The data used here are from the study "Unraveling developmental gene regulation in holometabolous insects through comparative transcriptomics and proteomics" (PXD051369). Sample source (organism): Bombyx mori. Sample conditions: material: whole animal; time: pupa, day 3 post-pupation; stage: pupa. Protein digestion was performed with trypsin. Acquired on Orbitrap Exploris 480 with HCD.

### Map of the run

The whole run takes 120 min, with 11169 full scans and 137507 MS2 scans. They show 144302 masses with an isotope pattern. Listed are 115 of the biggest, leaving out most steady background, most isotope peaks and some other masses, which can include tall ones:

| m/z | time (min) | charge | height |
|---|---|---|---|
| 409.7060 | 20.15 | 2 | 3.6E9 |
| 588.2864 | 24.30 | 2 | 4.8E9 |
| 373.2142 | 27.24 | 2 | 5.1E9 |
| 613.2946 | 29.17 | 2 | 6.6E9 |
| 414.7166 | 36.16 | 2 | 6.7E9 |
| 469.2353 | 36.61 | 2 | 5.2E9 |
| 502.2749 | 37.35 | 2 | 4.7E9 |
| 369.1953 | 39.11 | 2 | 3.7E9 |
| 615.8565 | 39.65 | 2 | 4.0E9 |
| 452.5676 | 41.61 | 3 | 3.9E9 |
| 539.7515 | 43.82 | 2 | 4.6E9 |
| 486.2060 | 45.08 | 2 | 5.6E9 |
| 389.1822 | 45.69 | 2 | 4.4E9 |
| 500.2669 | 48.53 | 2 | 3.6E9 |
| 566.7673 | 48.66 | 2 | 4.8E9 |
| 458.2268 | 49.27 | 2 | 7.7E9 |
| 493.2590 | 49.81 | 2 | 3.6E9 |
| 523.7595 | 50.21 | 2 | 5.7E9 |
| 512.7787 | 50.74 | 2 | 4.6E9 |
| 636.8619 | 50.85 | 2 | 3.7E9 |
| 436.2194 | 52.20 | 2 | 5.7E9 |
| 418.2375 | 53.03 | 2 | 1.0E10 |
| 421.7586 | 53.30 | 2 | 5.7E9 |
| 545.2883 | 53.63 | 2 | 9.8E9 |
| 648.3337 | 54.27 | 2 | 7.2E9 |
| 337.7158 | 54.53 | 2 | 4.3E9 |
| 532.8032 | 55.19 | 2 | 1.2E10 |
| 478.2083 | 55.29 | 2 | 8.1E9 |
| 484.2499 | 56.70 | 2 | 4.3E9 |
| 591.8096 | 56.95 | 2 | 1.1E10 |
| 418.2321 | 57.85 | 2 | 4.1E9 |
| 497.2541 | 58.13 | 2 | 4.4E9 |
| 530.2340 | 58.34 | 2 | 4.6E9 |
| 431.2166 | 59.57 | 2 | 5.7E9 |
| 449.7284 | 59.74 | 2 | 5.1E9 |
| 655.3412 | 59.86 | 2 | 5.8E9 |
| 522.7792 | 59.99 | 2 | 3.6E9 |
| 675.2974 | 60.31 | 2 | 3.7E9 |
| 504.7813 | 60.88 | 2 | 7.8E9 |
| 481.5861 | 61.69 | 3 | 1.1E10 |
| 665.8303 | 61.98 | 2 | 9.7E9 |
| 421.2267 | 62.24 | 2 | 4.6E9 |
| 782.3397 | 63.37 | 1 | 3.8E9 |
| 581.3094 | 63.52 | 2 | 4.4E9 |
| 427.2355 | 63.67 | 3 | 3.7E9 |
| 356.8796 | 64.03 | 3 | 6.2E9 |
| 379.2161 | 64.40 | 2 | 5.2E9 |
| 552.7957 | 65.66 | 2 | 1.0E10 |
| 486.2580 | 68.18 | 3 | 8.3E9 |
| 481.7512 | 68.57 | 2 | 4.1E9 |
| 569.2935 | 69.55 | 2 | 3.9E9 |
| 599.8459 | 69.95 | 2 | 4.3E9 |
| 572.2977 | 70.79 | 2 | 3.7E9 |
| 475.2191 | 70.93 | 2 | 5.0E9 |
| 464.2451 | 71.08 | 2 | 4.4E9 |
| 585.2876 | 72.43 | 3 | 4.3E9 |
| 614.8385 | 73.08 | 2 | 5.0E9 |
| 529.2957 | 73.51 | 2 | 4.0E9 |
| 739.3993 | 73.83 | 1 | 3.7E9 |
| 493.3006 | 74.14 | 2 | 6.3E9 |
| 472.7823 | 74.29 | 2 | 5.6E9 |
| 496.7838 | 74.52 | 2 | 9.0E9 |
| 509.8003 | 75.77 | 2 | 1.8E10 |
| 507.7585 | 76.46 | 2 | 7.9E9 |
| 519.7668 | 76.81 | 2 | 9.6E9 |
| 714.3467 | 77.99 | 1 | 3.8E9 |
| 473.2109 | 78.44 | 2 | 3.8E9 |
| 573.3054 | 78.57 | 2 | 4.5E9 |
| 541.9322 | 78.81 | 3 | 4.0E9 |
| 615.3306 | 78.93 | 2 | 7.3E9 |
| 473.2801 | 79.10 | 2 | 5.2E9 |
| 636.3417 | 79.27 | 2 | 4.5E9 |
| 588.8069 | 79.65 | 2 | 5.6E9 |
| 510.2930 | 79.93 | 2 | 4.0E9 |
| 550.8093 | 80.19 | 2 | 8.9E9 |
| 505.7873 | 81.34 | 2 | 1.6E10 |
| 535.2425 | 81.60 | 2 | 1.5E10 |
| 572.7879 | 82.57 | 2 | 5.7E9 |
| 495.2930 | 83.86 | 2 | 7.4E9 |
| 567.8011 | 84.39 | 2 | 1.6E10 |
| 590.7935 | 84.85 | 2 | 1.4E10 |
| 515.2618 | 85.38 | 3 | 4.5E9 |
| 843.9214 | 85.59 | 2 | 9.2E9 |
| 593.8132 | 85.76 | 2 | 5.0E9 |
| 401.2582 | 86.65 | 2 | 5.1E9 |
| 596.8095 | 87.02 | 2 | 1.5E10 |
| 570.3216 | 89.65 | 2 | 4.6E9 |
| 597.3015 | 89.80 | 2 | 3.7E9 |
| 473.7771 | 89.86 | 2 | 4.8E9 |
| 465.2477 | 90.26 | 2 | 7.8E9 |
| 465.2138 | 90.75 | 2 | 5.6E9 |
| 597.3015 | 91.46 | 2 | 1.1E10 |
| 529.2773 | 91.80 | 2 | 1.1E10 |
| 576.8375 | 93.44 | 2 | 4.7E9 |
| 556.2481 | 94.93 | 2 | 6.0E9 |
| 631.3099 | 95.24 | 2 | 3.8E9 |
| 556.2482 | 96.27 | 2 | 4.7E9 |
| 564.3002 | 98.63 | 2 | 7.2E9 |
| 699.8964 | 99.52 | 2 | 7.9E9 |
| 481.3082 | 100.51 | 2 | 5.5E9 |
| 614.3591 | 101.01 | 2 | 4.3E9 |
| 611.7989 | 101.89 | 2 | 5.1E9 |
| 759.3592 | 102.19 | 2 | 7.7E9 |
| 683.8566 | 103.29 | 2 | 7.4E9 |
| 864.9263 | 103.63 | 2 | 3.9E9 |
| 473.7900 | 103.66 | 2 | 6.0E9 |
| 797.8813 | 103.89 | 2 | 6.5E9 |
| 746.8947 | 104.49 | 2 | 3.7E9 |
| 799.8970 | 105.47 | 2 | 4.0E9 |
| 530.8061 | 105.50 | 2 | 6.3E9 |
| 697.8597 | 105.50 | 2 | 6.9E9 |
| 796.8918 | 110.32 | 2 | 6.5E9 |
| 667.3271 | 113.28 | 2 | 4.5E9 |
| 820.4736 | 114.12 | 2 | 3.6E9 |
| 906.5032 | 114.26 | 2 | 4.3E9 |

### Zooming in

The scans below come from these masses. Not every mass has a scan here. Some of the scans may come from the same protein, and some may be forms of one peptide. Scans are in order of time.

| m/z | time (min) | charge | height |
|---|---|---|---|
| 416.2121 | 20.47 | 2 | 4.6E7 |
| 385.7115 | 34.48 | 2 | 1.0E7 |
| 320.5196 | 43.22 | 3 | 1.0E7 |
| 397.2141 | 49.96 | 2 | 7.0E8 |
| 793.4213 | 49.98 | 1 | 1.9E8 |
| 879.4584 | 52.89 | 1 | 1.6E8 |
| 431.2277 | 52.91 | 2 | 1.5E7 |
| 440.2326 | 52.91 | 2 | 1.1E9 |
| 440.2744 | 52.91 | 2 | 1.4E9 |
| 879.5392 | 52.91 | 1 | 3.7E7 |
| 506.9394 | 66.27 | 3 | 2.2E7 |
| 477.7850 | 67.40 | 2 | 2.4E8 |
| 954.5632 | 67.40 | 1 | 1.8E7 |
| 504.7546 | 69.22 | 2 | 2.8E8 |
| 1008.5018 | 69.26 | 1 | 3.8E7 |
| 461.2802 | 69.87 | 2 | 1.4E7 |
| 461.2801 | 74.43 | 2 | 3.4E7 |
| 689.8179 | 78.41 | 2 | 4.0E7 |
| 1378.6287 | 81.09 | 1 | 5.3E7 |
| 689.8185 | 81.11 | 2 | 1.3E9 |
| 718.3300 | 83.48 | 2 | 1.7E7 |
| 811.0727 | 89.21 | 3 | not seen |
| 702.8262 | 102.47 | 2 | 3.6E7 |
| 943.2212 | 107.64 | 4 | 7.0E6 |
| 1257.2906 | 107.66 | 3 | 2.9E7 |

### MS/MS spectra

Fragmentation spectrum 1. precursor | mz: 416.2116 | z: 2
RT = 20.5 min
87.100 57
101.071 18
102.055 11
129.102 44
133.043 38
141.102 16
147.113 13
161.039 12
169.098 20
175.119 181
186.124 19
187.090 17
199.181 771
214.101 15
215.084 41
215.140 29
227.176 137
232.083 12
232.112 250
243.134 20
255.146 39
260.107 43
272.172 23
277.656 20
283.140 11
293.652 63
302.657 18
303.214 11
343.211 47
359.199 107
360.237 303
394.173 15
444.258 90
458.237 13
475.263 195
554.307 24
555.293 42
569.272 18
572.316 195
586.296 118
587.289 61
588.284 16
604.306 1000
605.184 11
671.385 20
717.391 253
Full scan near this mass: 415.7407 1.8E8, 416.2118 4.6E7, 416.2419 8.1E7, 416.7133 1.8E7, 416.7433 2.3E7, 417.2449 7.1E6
Call: C(+57.02)VQTAPR
Assignment confidence: 99%
From: Peptidase C1A papain C-terminal domain-containing protein (A0A8R1WHM5)
Assignments: a(2) 232.112; y(5) 572.316; y(1) 175.119; y(4) 444.258; y(3) 343.211; b(2) 260.107; y(5)-NH3 555.293; y(2)-NH3 255.146; a(1) 133.043; y(5)-H2O 554.307; y(2) 272.172; y(6) 671.385; y(5)-H2O^2 277.656; immonium Q 101.071

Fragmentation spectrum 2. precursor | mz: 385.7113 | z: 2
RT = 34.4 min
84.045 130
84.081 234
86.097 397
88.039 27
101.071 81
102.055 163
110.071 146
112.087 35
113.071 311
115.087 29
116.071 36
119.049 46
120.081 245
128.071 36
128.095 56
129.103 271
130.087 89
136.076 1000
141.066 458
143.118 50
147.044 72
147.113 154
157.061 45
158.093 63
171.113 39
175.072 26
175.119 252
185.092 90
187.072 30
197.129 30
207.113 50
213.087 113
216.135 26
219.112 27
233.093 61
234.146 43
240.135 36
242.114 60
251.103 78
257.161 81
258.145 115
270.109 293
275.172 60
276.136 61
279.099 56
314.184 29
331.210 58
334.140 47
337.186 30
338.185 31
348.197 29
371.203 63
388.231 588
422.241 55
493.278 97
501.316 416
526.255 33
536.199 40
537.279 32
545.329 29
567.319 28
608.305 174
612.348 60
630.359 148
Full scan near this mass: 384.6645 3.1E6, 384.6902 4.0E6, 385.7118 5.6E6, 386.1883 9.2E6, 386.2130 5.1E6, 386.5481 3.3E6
Call: (+26.02)-GGELGGVR
Assignment confidence: 90%
From: Peptidase C1A papain C-terminal domain-containing protein (A0A8R1WHM5)
Assignments: y(4) 388.231; b(2) 141.066; y(5) 501.316; immonium L/I 86.097; a(2) 113.071; b(3) 270.109; y(1) 175.119; immonium E 102.055; y(6) 630.359; b(1) 84.045; y(2)-NH3 257.161; y(1)-NH3 158.093; y(4)-NH3 371.203; a(3) 242.114; y(6)-H2O 612.348; y(3) 331.210; LG-CO internal 143.118; LG internal 171.113; immonium R-NH3 112.087; GE internal 187.072; y(3)-NH3 314.184

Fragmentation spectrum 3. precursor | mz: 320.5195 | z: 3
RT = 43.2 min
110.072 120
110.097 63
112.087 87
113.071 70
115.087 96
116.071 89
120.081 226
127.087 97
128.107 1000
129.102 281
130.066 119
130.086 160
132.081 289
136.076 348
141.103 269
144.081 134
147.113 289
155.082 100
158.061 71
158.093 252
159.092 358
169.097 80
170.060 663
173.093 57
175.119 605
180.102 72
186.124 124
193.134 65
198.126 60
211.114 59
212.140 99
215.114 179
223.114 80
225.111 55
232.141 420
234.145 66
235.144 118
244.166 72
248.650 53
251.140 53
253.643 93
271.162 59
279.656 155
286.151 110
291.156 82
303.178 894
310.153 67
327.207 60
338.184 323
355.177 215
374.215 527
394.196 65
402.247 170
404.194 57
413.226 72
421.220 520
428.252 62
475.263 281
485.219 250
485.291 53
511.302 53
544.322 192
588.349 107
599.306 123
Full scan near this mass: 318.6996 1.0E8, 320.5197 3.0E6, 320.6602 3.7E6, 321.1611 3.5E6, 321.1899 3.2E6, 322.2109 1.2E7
Call: WK(+57.02)LTAAGR
Assignment confidence: 65%
Alternative assignments: (+57.02)-WKLTAAGR [10%]
From: Peptidase C1A papain C-terminal domain-containing protein (A0A8R1WHM5), if the peptide is right
Assignments for the leading candidate: y(3) 303.178; y(1) 175.119; y(4) 374.215; y(2) 232.141; immonium W 159.092; y(5) 475.263; y(1)-NH3 158.093; b(2)-NH3 355.177; y(2)-NH3 215.114; y(3)-NH3 286.151; y(6) 588.349; immonium R-NH3 112.087; b(3)-H2O^2 234.145; b(3) 485.291

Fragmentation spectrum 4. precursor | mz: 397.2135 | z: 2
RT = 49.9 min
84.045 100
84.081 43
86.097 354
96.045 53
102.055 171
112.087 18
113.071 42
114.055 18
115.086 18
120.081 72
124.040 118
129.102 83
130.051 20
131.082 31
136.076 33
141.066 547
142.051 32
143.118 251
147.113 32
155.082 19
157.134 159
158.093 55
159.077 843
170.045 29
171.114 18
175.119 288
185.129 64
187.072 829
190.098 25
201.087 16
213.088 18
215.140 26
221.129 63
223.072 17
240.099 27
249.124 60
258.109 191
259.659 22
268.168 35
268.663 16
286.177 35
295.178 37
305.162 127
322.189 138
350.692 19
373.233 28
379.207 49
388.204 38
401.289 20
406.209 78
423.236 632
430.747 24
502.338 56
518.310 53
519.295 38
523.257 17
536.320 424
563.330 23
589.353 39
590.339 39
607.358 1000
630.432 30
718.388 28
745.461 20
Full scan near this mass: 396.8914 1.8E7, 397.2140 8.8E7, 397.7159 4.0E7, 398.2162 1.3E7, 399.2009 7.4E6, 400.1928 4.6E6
Call: GEALTFR
Assignment confidence: 90%
From: Peptidase C1A papain C-terminal domain-containing protein (A0A8R1WHM5)
Assignments: y(5) 607.358; a(2) 159.077; b(2) 187.072; y(3) 423.236; y(4) 536.320; immonium L/I 86.097; y(1) 175.119; b(3) 258.109; immonium E 102.055; AL-CO internal 157.134; y(2) 322.189; y(2)-NH3 305.162; immonium E-H2O 84.045; y(3)-NH3 406.209; immonium F 120.081; AL internal 185.129; TF-CO internal 221.129; TF internal 249.124; y(1)-NH3 158.093; y(4)-H2O 518.310; y(5)-H2O 589.353; y(4)-NH3 519.295; y(5)-H2O^2 295.178; ALT internal 286.177; ALT-H2O internal 268.168; y(6)-H2O 718.388; b(3)-H2O 240.099; LT internal 215.140; y(4)-H2O^2 259.659; immonium R-NH3 112.087; EA internal 201.087; y(4)^2 268.663

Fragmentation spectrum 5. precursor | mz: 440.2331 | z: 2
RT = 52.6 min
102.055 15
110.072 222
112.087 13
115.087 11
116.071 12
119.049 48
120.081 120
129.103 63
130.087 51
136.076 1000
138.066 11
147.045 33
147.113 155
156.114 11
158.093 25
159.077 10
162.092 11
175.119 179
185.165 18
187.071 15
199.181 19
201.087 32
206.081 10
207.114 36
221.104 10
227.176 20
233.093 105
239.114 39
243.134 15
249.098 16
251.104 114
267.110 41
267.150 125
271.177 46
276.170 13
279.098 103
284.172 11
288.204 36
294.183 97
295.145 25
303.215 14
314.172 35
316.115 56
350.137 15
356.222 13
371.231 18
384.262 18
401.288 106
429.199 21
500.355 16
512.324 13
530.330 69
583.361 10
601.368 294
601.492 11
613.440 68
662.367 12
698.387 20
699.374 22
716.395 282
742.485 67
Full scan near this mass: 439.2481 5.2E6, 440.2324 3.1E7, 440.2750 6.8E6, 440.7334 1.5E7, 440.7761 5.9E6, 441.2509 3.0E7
Call: YDAELIR
Assignment confidence: 99%
From: Peptidase C1A papain C-terminal domain-containing protein (A0A8R1WHM5)
Assignments: immonium Y 136.076; y(5) 601.368; y(6) 716.395; y(1) 175.119; a(2) 251.104; y(3) 401.288; b(2) 279.098; y(4) 530.330; DAE internal 316.115; y(2)-NH3 271.177; y(2) 288.204; AEL internal 314.172; AE internal 201.087; y(1)-NH3 158.093; y(6)-NH3 699.374; DAEL internal 429.199; LI internal 227.176; y(6)-H2O 698.387; LI-CO internal 199.181; y(3)-NH3 384.262; immonium E 102.055; EL internal 243.134; DA internal 187.071; b(3) 350.137; ELI internal 356.222; immonium R-NH3 112.087; y(4)-H2O 512.324; y(5)-H2O 583.361; DA-CO internal 159.077

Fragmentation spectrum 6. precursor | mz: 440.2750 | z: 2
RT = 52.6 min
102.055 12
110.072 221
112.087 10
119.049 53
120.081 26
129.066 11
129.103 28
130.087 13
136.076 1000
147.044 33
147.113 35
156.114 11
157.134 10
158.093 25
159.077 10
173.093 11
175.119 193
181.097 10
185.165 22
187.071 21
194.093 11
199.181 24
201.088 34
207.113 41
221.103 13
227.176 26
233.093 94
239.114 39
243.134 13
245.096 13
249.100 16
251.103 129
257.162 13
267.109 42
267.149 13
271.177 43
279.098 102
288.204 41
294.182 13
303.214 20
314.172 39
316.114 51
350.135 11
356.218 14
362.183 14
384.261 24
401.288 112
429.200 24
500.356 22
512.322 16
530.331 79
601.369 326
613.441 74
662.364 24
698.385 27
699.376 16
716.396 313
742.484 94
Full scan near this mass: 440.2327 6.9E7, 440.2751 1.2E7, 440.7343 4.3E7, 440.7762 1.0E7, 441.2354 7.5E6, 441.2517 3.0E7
Call: HELLLVR
Assignment confidence: 98%
From: Peptidase C1A papain C-terminal domain-containing protein (A0A8R1WHM5)
Assignments: immonium H 110.072; y(1) 175.119; y(6) 742.484; y(5) 613.441; b(2) 267.109; a(2) 239.114; y(1)-NH3 158.093; y(4) 500.356; b(2)-H2O 249.100; b(3)-H2O 362.183; y(2)-NH3 257.162; immonium E 102.055; immonium R-NH3 112.087
Likely interfering peptide: YDAELIR, charge 2, m/z 440.23; its peaks: b(2) 279.098; y(2) 288.204; b(3) 350.135; y(3) 401.288; y(4) 530.331; y(5) 601.369; y(6) 716.396

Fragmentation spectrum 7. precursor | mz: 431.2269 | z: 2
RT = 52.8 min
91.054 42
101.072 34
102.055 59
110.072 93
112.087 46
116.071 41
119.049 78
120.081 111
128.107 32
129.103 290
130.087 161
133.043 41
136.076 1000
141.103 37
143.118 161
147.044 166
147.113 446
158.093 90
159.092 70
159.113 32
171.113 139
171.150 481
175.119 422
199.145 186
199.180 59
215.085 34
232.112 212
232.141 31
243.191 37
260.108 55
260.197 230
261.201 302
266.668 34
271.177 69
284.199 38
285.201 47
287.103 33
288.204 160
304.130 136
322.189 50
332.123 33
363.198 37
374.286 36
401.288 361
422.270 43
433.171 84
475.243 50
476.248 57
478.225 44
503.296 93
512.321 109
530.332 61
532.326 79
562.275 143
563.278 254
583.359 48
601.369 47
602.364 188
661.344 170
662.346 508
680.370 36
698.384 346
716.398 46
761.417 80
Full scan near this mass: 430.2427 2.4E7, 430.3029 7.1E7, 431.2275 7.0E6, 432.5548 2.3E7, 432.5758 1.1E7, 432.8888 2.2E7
Against scan 5, the neutral mass is about 18.01 Da lighter. Recurring here: scan 5's y(1), y(2), y(3), y(4) and y(5). Moved by the same mass: scan 5's b(3) to 332.123, y(6) to 698.384.
Call: YD(-18.01)AELIR
Assignment confidence: 90%
From: Peptidase C1A papain C-terminal domain-containing protein (A0A8R1WHM5)
Assignments: immonium Y 136.076; y(1) 175.119; y(3) 401.288; y(6) 698.384; y(2) 288.204; a(3) 304.130; y(4)-H2O 512.321; y(1)-NH3 158.093; y(2)-NH3 271.177; y(4) 530.332; immonium E 102.055; y(5)-H2O 583.359; y(5) 601.369; immonium R-NH3 112.087; y(6)-H2O 680.370; b(3) 332.123

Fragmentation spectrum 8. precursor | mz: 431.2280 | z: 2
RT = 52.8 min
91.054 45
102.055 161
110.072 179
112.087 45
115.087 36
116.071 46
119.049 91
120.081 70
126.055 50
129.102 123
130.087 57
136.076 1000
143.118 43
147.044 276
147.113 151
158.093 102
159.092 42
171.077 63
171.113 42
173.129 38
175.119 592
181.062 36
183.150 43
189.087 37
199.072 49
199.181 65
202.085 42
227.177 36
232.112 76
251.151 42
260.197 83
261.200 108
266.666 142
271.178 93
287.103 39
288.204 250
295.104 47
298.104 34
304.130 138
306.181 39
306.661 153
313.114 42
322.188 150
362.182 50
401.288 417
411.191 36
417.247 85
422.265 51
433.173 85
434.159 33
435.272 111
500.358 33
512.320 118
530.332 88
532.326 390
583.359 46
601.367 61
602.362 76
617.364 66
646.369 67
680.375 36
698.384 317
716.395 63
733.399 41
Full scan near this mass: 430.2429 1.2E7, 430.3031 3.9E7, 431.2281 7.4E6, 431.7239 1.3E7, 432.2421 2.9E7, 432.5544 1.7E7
Same precursor as scan 7 and at about the same time. Recurring here: scan 7's y(1), y(2), y(3), y(4), y(5) and y(6).
Call: YD(-18.01)AELIR
Assignment confidence: 85%
From: Peptidase C1A papain C-terminal domain-containing protein (A0A8R1WHM5)
Assignments: immonium Y 136.076; y(1) 175.119; y(3) 401.288; y(6) 698.384; y(2) 288.204; immonium E 102.055; a(3) 304.130; y(4)-H2O 512.320; y(1)-NH3 158.093; y(2)-NH3 271.178; y(4) 530.332; LI-CO internal 199.181; y(5) 601.367; y(5)-H2O 583.359; immonium R-NH3 112.087; y(6)-H2O 680.375; LI internal 227.177; D(-18.01)AEL internal 411.191; D(-18.01)AE internal 298.104

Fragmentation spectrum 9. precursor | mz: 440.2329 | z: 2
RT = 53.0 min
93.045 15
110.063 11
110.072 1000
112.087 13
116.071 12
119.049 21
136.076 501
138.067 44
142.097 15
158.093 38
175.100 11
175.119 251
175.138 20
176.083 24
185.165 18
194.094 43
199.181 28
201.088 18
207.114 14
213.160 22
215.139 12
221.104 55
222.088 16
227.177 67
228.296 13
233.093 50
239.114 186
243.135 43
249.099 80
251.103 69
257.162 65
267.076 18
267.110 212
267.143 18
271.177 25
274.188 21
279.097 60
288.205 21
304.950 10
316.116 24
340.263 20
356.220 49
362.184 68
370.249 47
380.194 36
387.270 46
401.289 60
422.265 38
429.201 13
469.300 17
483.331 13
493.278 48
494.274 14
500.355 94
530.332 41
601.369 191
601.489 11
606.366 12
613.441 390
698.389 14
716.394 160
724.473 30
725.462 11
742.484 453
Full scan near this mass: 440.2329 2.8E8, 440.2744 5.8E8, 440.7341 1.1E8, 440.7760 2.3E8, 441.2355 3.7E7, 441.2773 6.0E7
The same precursor as scan 5 and at about the same time. Shared peaks include scan 5's b(2), y(1), y(2), y(3), y(4), y(5) and y(6).
Call: YDAELIR
Assignment confidence: 99%
From: Peptidase C1A papain C-terminal domain-containing protein (A0A8R1WHM5)
Assignments: immonium Y 136.076; y(1) 175.119; y(5) 601.369; y(6) 716.394; a(2) 251.103; y(3) 401.289; b(2) 279.097; ELI internal 356.220; y(4) 530.332; y(1)-NH3 158.093; y(2)-NH3 271.177; DAE internal 316.116; y(2) 288.205; y(6)-H2O 698.389; immonium R-NH3 112.087; DAEL internal 429.201
Likely interfering peptide: HELLLVR, charge 2, m/z 440.27; its peaks: b(2) 267.110; y(2) 274.188; b(3) 380.194; y(3) 387.270; b(4) 493.278; y(4) 500.355; b(5) 606.366; y(5) 613.441; y(6) 742.484

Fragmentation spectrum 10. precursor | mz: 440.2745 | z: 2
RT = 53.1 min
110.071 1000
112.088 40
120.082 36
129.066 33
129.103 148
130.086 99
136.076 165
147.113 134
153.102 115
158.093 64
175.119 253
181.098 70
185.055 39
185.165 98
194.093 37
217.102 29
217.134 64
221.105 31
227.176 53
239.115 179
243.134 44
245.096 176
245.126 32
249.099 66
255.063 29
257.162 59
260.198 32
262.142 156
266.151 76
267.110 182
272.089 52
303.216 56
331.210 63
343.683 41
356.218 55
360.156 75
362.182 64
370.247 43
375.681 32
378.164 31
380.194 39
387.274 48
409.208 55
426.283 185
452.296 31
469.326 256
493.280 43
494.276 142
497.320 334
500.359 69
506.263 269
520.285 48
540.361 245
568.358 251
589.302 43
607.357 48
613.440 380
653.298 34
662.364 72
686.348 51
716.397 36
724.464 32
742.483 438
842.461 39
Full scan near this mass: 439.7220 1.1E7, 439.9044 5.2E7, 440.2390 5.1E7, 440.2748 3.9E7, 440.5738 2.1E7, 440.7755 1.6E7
The same precursor as scan 6. Recurring here: scan 6's b(2), y(1), y(4), y(5) and y(6).
Call: HELLLVR
Assignment confidence: 99%
From: Peptidase C1A papain C-terminal domain-containing protein (A0A8R1WHM5)
Assignments: immonium H 110.071; y(6) 742.483; y(5) 613.440; y(1) 175.119; b(2) 267.110; a(2) 239.115; y(4) 500.359; b(2)-H2O 249.099; y(1)-NH3 158.093; b(3)-H2O 362.182; y(2)-NH3 257.162; ELL internal 356.218; LL internal 227.176; y(3) 387.274; EL internal 243.134; y(3)-NH3 370.247; b(4) 493.280; immonium R-NH3 112.088; b(3) 380.194; y(6)-H2O 724.464
Likely interfering peptide: RVLGAAPM(+15.99)PFDK, charge 3, m/z 439.90; its peaks: y(1) 147.113; y(2) 262.142; y(3) 409.208; b(4) 426.283; b(5) 497.320; y(4) 506.263; b(6) 568.358; y(5) 653.298

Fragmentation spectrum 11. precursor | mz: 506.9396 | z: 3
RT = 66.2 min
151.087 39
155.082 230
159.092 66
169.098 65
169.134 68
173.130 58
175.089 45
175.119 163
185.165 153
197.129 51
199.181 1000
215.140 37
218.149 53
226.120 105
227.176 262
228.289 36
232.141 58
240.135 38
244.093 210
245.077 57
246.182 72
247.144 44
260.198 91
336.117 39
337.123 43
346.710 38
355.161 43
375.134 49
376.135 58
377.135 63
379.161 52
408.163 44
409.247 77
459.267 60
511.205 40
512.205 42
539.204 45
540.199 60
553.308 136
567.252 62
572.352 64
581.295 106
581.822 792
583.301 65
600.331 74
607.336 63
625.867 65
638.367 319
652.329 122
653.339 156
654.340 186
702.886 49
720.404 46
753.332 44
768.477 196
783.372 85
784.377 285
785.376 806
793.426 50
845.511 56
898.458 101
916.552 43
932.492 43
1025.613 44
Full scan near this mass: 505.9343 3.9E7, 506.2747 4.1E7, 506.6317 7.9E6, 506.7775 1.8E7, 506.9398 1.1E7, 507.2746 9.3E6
Call: GGELGGVRGEALTFR
Assignment confidence: 90%
From: Peptidase C1A papain C-terminal domain-containing protein (A0A8R1WHM5)
Assignments: y(11)^2 581.822; y(12)^2 638.367; b(3) 244.093; y(1) 175.119; y(10)^2 553.308; y(7) 793.426; y(13)^2 702.886; y(8)-NH3 932.492

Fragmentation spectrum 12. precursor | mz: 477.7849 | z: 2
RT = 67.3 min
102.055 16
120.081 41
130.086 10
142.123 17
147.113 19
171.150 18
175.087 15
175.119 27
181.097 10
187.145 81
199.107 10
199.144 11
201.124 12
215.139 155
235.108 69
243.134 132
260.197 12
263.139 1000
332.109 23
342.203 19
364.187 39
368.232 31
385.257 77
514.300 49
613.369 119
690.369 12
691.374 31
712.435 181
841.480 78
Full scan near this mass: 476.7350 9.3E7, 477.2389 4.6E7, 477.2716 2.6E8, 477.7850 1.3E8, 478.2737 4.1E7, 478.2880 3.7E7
Call: IEVVEPLR
Assignment confidence: 99%
From: Peptidase C1A papain C-terminal domain-containing protein (A0A8R1WHM5)
Assignments: y(6) 712.435; a(2) 215.139; b(2) 243.134; y(5) 613.369; y(7) 841.480; y(3) 385.257; y(4) 514.300; y(3)-NH3 368.232; y(1) 175.119; b(3) 342.203; immonium E 102.055

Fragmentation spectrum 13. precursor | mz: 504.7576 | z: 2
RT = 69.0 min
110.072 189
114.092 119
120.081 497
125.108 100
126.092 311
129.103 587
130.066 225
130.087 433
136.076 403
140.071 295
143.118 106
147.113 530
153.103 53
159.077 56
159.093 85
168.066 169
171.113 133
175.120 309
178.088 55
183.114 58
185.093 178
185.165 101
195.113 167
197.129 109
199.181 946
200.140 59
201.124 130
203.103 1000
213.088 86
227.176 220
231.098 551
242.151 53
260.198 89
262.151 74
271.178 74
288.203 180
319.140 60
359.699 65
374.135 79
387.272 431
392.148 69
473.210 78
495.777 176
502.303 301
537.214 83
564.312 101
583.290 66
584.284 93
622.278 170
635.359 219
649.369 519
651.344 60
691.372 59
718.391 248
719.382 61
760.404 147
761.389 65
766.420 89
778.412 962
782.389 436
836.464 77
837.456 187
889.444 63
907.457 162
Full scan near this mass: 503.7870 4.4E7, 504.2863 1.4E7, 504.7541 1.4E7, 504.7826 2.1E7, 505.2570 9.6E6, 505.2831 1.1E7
Call: TEEFDVLR
Assignment confidence: 90%
From: Peptidase C1A papain C-terminal domain-containing protein (A0A8R1WHM5)
Assignments: a(2) 203.103; y(6) 778.412; b(2) 231.098; y(5) 649.369; immonium F 120.081; y(3) 387.272; y(1) 175.120; y(4) 502.303; y(2) 288.203; y(7) 907.457; y(6)-H2O 760.404; b(2)-H2O 213.088; EFD-H2O internal 374.135; y(2)-NH3 271.178; EFD internal 392.148; y(6)-NH3 761.389; y(7)-H2O 889.444

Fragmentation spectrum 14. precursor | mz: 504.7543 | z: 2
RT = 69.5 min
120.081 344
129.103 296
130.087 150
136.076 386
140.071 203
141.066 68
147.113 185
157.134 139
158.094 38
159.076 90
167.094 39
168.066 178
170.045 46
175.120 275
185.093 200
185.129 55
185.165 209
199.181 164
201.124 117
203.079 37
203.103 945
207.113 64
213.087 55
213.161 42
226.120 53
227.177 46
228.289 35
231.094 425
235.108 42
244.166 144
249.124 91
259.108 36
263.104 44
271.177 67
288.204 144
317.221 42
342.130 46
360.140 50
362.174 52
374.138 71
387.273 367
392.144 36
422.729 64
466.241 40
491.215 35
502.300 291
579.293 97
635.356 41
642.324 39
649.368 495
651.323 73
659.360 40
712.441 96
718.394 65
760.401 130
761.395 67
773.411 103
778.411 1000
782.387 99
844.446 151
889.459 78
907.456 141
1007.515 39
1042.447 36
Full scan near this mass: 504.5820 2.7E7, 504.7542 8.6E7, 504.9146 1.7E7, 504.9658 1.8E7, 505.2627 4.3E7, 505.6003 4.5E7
The same precursor as scan 13. Shared peaks include scan 13's y(1), y(2), y(3), y(4), y(5), y(6) and y(7).
Call: TEEFDVLR
Assignment confidence: 99%
From: Peptidase C1A papain C-terminal domain-containing protein (A0A8R1WHM5)
Assignments: y(6) 778.411; a(2) 203.103; y(5) 649.368; y(3) 387.273; immonium F 120.081; y(4) 502.300; y(1) 175.120; VL-CO internal 185.165; y(2) 288.204; y(7) 907.456; y(6)-H2O 760.401; EFD-H2O internal 374.138; y(2)-NH3 271.177; b(2)-H2O 213.087; FDV internal 362.174; b(3) 360.140; b(3)-H2O 342.130; FD internal 263.104; FD-CO internal 235.108; VL internal 213.161; y(1)-NH3 158.094; EFD internal 392.144; EFDV internal 491.215

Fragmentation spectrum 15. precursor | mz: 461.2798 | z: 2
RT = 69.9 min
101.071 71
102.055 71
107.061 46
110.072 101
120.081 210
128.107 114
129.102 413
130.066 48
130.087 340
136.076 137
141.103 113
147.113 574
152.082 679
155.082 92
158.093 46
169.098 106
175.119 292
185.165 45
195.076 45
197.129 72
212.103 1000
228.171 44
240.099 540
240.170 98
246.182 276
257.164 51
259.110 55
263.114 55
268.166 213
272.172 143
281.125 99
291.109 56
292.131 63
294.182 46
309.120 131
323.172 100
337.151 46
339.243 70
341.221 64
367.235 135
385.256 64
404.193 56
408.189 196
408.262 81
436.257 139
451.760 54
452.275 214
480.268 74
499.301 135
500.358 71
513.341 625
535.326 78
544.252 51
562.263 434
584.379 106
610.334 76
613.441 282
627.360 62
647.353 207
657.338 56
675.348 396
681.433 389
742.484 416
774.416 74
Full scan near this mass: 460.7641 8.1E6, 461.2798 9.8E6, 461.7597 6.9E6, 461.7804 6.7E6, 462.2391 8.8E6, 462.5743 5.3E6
Relative to scan 6, the neutral mass is about 42.01 Da heavier. Shared peaks include scan 6's y(1), y(4), y(5) and y(6). Shifted by that mass: that scan's b(2) to 309.120.
Call: (+42.01)-HELLLVR
Assignment confidence: 80%
From: Peptidase C1A papain C-terminal domain-containing protein (A0A8R1WHM5), if the peptide is right
Assignments: a(1) 152.082; y(6) 742.484; y(1) 175.119; y(5) 613.441; p-H2O^2 452.275; b(2) 309.120; immonium H 110.072; a(2) 281.125; immonium E 102.055; y(4) 500.358; b(3)-H2O 404.193; b(2)-H2O 291.109; y(2)-NH3 257.164; y(1)-NH3 158.093

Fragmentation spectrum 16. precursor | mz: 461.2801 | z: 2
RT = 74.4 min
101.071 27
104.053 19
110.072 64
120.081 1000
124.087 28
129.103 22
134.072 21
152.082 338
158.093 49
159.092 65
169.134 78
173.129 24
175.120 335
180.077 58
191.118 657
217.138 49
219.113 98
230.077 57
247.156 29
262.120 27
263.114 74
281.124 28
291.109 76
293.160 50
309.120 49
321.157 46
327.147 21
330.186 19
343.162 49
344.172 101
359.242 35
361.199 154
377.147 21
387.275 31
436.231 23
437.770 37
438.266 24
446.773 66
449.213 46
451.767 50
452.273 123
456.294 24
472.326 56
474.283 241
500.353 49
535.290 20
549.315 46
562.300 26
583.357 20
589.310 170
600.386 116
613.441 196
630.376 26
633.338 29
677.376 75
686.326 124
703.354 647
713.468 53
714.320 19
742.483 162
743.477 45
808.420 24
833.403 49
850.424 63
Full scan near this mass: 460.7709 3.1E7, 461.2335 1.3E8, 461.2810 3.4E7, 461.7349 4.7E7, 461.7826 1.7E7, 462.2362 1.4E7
Relative to scan 6, this peptide measures about 42.01 Da heavier. Recurring here: that scan's y(1), y(4), y(5) and y(6). Shifted by that mass: scan 6's b(2) to 309.120.
Call: (+42.01)-HELLLVR
Assignment confidence: 90%
From: Peptidase C1A papain C-terminal domain-containing protein (A0A8R1WHM5)
Assignments: a(1) 152.082; y(1) 175.120; y(5) 613.441; y(6) 742.483; p-H2O^2 452.273; b(2)-H2O 291.109; immonium H 110.072; b(1) 180.077; y(1)-NH3 158.093; b(2) 309.120; y(4) 500.353; y(3) 387.275; a(2) 281.124; b(4) 535.290

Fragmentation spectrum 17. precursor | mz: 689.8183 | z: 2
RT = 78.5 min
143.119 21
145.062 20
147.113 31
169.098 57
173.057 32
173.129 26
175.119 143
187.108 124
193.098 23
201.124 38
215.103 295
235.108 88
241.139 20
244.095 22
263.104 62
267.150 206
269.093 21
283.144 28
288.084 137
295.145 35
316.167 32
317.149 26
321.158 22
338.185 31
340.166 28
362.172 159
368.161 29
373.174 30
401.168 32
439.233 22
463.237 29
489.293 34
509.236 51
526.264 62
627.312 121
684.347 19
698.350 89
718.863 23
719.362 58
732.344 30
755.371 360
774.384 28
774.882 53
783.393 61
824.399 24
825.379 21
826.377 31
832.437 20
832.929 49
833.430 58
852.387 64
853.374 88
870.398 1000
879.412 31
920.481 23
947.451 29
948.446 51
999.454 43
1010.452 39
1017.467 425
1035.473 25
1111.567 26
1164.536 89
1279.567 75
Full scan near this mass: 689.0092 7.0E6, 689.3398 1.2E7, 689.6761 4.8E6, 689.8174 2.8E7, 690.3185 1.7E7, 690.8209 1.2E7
Call: VDFFDGATSTYR
Assignment confidence: 99%
From: Peptidase C1A papain C-terminal domain-containing protein (A0A8R1WHM5)
Assignments: y(8) 870.398; y(9) 1017.467; y(7) 755.371; b(2) 215.103; FF-CO internal 267.150; b(3) 362.172; y(1) 175.119; a(2) 187.108; y(5) 627.312; y(6) 698.350; y(10) 1164.536; DF-CO internal 235.108; b(8) 853.374; y(11) 1279.567; y(8)-H2O 852.387; DF internal 263.104; y(4) 526.264; b(4) 509.236; y(9)-H2O 999.454; FF internal 295.145; DG internal 173.057; y(2) 338.185; GATS internal 317.149; y(3) 439.233; y(2)-NH3 321.158; DGA internal 244.095; a(8) 825.379; DG-CO internal 145.062

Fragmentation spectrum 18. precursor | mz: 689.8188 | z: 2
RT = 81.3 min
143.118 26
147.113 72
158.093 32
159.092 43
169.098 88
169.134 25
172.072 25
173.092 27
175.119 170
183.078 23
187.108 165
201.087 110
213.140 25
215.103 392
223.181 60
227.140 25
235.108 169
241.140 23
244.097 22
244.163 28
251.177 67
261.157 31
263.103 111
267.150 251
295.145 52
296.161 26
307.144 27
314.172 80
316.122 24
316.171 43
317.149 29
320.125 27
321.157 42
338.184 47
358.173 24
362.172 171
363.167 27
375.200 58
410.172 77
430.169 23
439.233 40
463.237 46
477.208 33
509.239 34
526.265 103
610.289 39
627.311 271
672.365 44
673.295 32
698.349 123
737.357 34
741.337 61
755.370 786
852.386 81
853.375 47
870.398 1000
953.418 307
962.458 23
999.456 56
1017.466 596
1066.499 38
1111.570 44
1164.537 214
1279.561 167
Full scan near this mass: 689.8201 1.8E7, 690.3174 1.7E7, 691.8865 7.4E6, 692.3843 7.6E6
Same precursor as scan 17, but 3 min later. Recurring here: that scan's y(4), y(5), y(6), y(7), y(8), y(9), y(10) and y(11).
Call: VDFFDGATSTYR
Assignment confidence: 99%
From: Peptidase C1A papain C-terminal domain-containing protein (A0A8R1WHM5)
Assignments: y(8) 870.398; y(7) 755.370; y(9) 1017.466; b(2) 215.103; y(5) 627.311; FF-CO internal 267.150; y(10) 1164.537; b(3) 362.172; y(1) 175.119; DF-CO internal 235.108; y(11) 1279.561; a(2) 187.108; y(6) 698.349; DF internal 263.103; y(4) 526.265; y(8)-H2O 852.386; DFF internal 410.172; y(9)-H2O 999.456; FF internal 295.145; y(2) 338.184; b(8) 853.375; y(2)-NH3 321.157; y(3) 439.233; y(5)-NH3 610.289; y(7)-H2O 737.357; b(4) 509.239; y(1)-NH3 158.093; GATS internal 317.149; AT internal 173.092; FDG internal 320.125

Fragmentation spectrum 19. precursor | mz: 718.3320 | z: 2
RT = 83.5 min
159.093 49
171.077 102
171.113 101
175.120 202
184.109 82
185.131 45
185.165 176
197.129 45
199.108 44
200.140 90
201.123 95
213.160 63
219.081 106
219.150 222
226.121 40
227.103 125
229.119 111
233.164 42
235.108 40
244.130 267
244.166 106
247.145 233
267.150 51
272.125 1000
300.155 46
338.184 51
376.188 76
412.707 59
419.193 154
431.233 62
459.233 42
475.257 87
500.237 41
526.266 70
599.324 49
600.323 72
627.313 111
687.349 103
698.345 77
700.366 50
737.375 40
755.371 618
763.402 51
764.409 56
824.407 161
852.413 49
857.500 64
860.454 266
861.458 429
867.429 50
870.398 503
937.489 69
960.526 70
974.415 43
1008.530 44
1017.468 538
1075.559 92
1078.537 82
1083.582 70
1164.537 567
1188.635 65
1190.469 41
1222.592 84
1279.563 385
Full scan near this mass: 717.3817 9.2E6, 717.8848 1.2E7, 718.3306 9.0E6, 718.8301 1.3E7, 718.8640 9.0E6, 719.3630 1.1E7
Relative to scan 18, the neutral mass is about 57.03 Da heavier. Recurring here: that scan's y(4), y(5), y(6), y(7), y(8), y(9), y(10) and y(11). Moved by the same mass: scan 18's b(2) to 272.125, b(3) to 419.193.
Call: (+57.02)-VDFFDGATSTYR
Assignment confidence: 85%
From: Peptidase C1A papain C-terminal domain-containing protein (A0A8R1WHM5)
Assignments: b(2) 272.125; y(7) 755.371; y(10) 1164.537; y(9) 1017.468; y(8) 870.398; y(11) 1279.563; a(2) 244.130; y(1) 175.120; b(3) 419.193; y(5) 627.313; y(6) 698.345; y(4) 526.266; y(2) 338.184; y(9)-H2O^2 500.237

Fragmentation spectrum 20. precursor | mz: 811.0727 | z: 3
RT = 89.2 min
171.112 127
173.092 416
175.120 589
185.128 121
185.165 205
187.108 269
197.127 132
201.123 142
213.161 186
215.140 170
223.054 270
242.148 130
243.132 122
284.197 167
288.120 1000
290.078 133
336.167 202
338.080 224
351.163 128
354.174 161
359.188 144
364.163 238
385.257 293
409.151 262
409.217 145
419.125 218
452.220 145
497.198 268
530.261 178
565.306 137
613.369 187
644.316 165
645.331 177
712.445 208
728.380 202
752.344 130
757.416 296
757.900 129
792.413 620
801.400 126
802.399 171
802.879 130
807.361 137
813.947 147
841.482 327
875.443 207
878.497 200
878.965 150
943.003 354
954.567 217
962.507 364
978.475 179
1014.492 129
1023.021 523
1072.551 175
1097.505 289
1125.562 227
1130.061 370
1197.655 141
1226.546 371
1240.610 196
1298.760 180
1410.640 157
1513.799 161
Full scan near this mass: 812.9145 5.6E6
Compared with scan 12, the neutral mass is about 1476.64 Da heavier. The peaks in common include scan 12's y(1), y(3), y(5), y(6) and y(7).
Call: TADVC(+57.02)EELSQTDKIEVVEPLR
Assignment confidence: 99%
From: Peptidase C1A papain C-terminal domain-containing protein (A0A8R1WHM5)
Assignments: b(3) 288.120; y(1) 175.120; y(17)^2 1023.021; b(2) 173.092; y(19)^2 1130.061; y(16)^2 943.003; y(7) 841.482; y(13)^2 757.416; y(3) 385.257; C(+57.02)EE internal 419.125; y(8) 954.567; y(6) 712.445; y(5) 613.369; y(18)^2 1072.551; y(17)-NH3^2 1014.492

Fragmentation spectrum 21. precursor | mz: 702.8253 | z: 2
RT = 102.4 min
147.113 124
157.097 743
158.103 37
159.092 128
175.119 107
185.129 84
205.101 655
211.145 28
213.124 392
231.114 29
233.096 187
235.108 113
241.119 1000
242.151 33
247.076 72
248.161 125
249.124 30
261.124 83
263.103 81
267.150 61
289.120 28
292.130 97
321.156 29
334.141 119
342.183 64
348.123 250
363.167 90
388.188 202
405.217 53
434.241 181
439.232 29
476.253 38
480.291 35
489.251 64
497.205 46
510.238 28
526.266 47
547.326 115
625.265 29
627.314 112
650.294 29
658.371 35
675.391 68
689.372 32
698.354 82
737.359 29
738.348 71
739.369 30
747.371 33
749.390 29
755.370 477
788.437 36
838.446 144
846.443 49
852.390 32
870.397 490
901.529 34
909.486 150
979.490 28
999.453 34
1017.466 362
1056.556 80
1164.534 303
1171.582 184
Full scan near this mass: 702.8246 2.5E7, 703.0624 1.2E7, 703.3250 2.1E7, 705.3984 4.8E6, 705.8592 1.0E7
Against scan 18, this peptide measures about 26.01 Da heavier. Shared peaks include that scan's y(3), y(4), y(5), y(6), y(7), y(8), y(9) and y(10). Moved by the same mass: that scan's b(2) to 241.119, b(3) to 388.188.
Call: (+26.02)-VDFFDGATSTYR
Assignment confidence: 85%
From: Peptidase C1A papain C-terminal domain-containing protein (A0A8R1WHM5)
Assignments: b(2) 241.119; y(8) 870.397; y(7) 755.370; a(2) 213.124; y(9) 1017.466; y(10) 1164.534; b(3) 388.188; DF-CO internal 235.108; y(5) 627.314; y(1) 175.119; y(6) 698.354; DF internal 263.103; y(7)-NH3 738.348; y(4) 526.266; y(9)-H2O 999.453; y(8)-H2O 852.390; y(7)-H2O 737.359; y(3) 439.232; y(2)-NH3 321.156

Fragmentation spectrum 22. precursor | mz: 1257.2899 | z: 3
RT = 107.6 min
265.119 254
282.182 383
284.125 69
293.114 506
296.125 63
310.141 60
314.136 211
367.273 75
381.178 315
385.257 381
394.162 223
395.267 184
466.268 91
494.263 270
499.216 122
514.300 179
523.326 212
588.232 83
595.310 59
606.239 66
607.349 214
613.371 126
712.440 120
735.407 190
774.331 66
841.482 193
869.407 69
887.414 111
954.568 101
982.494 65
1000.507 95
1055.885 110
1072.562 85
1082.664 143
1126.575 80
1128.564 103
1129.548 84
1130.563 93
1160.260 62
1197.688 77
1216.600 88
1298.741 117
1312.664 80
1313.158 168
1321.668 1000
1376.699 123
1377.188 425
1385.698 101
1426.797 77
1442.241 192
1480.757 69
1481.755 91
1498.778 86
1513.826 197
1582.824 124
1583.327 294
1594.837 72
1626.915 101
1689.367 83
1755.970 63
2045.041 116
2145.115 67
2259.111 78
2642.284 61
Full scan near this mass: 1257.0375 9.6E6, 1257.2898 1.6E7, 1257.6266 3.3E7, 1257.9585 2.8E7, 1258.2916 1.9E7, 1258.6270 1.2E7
Compared with scan 20, the neutral mass is about 1338.65 Da heavier. Shared peaks include scan 20's y(3), y(5), y(6), y(7), y(8) and y(18)^2.
Call: YETPDPALLQPNTADVC(+57.02)EELSQTDKIEVVEPLR
Assignment confidence: 99%
From: Peptidase C1A papain C-terminal domain-containing protein (A0A8R1WHM5)
Assignments: y(23)^2 1321.668; b(2) 293.114; y(24)-NH3^2 1377.188; PAL internal 282.182; y(3) 385.257; PDPA internal 381.178; y(28)^2 13C 1583.327; PDPAL internal 494.263; a(2) 265.119; b(3) 394.162; PDPALL internal 607.349; PALLQ internal 523.326; TPD internal 314.136; y(13) 1513.826; y(7) 841.482; y(25)^2 1442.241; PALL internal 395.267; y(4) 514.300; y(23)-NH3^2 1313.158; y(9) 1082.664; y(5) 613.371; y(28)^2 1582.824; y(24)-H2O^2 1376.699; PNTAD internal 499.216; y(6) 712.440; y(11) 1298.741; y(17) 2045.041; b(8) 887.414; b(10) 1128.564; y(14) 1626.915; y(24)^2 1385.698; y(8) 954.568; b(9) 1000.507; y(26)^2 1498.778; y(18)^2 1072.562; b(5)-H2O 588.232; y(23)-H2O^2 1312.664; y(19) 2259.111; y(12) 1426.797; y(10) 1197.688; b(8)-H2O 869.407; DPA internal 284.125; b(5) 606.239; b(7) 774.331; b(9)-H2O 982.494; y(15) 1755.970; TPD-H2O internal 296.125; y(23) 2642.284; PDP internal 310.141

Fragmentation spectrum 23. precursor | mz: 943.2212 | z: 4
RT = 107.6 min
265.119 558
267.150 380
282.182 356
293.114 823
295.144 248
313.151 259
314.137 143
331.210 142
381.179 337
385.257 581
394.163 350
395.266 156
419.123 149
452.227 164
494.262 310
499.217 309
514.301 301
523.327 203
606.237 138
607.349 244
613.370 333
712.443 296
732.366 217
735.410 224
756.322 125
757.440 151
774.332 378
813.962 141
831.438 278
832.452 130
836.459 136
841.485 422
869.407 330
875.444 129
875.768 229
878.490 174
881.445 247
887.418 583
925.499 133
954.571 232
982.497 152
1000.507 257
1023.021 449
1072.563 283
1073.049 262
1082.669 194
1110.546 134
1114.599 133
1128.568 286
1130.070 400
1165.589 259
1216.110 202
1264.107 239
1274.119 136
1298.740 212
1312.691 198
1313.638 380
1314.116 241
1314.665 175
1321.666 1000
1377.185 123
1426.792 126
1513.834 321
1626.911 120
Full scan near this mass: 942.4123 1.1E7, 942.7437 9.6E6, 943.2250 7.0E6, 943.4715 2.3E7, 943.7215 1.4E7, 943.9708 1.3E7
Same neutral mass as scan 22, in a different charge state and at about the same time. The peaks in common include scan 22's y(8), y(9), y(11), y(12), y(13), y(14), y(18)^2 and y(23)^2.
Call: YETPDPALLQPNTADVC(+57.02)EELSQTDKIEVVEPLR
Assignment confidence: 99%
From: Peptidase C1A papain C-terminal domain-containing protein (A0A8R1WHM5)
Assignments: y(23)^2 1321.666; b(2) 293.114; b(8) 887.418; y(3) 385.257; a(2) 265.119; y(17)^2 1023.021; y(7) 841.485; y(19)^2 1130.070; b(7) 774.332; PAL internal 282.182; b(3) 394.163; PDPA internal 381.179; y(5) 613.370; b(8)-H2O 869.407; y(13) 1513.834; PDPAL internal 494.262; PNTAD internal 499.217; y(4) 514.301; y(6) 712.443; b(10) 1128.568; y(18)^2 1072.563; PNT internal 313.151; y(20)^2 1165.589; b(9) 1000.507; PNT-H2O internal 295.144; y(23)^3 881.445; PDPALL internal 607.349; y(8) 954.571; y(11) 1298.740; PALLQ internal 523.327; y(21)^2 1216.110; y(9) 1082.669; y(15)^2 878.490; PALL internal 395.266; b(9)-H2O 982.497; C(+57.02)EE internal 419.123; TPD internal 314.137; y(14)^2 813.962; b(5) 606.237; b(10)-H2O 1110.546; y(12) 1426.792; b(7)-H2O 756.322; y(24)-NH3^2 1377.185; y(14) 1626.911

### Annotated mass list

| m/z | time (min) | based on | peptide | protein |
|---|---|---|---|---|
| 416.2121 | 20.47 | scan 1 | C(+57.02)VQTAPR | Peptidase C1A papain C-terminal domain-containing protein (A0A8R1WHM5) |
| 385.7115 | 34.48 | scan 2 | (+26.02)-GGELGGVR | Peptidase C1A papain C-terminal domain-containing protein (A0A8R1WHM5) |
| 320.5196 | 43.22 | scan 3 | WK(+57.02)LTAAGR (uncertain) | Peptidase C1A papain C-terminal domain-containing protein (A0A8R1WHM5), if the peptide is right |
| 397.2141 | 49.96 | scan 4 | GEALTFR | Peptidase C1A papain C-terminal domain-containing protein (A0A8R1WHM5) |
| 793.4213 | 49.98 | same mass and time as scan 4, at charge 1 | GEALTFR | Peptidase C1A papain C-terminal domain-containing protein (A0A8R1WHM5) |
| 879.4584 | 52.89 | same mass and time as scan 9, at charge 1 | YDAELIR | Peptidase C1A papain C-terminal domain-containing protein (A0A8R1WHM5) |
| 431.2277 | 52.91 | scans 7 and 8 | YD(-18.01)AELIR | Peptidase C1A papain C-terminal domain-containing protein (A0A8R1WHM5) |
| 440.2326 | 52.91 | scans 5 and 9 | YDAELIR | Peptidase C1A papain C-terminal domain-containing protein (A0A8R1WHM5) |
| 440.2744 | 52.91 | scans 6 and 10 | HELLLVR | Peptidase C1A papain C-terminal domain-containing protein (A0A8R1WHM5) |
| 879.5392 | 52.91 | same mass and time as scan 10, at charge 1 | HELLLVR | Peptidase C1A papain C-terminal domain-containing protein (A0A8R1WHM5) |
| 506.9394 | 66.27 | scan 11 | GGELGGVRGEALTFR | Peptidase C1A papain C-terminal domain-containing protein (A0A8R1WHM5) |
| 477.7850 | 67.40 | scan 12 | IEVVEPLR | Peptidase C1A papain C-terminal domain-containing protein (A0A8R1WHM5) |
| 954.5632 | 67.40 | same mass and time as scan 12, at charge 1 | IEVVEPLR | Peptidase C1A papain C-terminal domain-containing protein (A0A8R1WHM5) |
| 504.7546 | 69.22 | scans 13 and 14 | TEEFDVLR | Peptidase C1A papain C-terminal domain-containing protein (A0A8R1WHM5) |
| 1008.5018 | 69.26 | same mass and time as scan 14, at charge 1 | TEEFDVLR | Peptidase C1A papain C-terminal domain-containing protein (A0A8R1WHM5) |
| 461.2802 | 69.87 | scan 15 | (+42.01)-HELLLVR (uncertain) | Peptidase C1A papain C-terminal domain-containing protein (A0A8R1WHM5), if the peptide is right |
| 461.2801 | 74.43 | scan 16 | (+42.01)-HELLLVR | Peptidase C1A papain C-terminal domain-containing protein (A0A8R1WHM5) |
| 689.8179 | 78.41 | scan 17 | VDFFDGATSTYR | Peptidase C1A papain C-terminal domain-containing protein (A0A8R1WHM5) |
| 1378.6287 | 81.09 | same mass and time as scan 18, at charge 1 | VDFFDGATSTYR | Peptidase C1A papain C-terminal domain-containing protein (A0A8R1WHM5) |
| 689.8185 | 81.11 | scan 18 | VDFFDGATSTYR | Peptidase C1A papain C-terminal domain-containing protein (A0A8R1WHM5) |
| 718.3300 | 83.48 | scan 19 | (+57.02)-VDFFDGATSTYR | Peptidase C1A papain C-terminal domain-containing protein (A0A8R1WHM5) |
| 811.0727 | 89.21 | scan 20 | TADVC(+57.02)EELSQTDKIEVVEPLR | Peptidase C1A papain C-terminal domain-containing protein (A0A8R1WHM5) |
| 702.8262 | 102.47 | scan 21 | (+26.02)-VDFFDGATSTYR | Peptidase C1A papain C-terminal domain-containing protein (A0A8R1WHM5) |
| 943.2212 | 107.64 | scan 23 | YETPDPALLQPNTADVC(+57.02)EELSQTDKIEVVEPLR | Peptidase C1A papain C-terminal domain-containing protein (A0A8R1WHM5) |
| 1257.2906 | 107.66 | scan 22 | YETPDPALLQPNTADVC(+57.02)EELSQTDKIEVVEPLR | Peptidase C1A papain C-terminal domain-containing protein (A0A8R1WHM5) |

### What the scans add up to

- Scans 1, 2, 4, 5, 6, 7, 8, 9, 10, 11, 12, 13, 14, 16, 17, 18, 19, 20, 21, 22 and 23: 11 peptides of Peptidase C1A papain C-terminal domain-containing protein (A0A8R1WHM5). These scans cover residues 278-289, 307-321, 363-384, 421-453 and 464-470 of its 820 residues. Scans 3 and 15 may belong here too.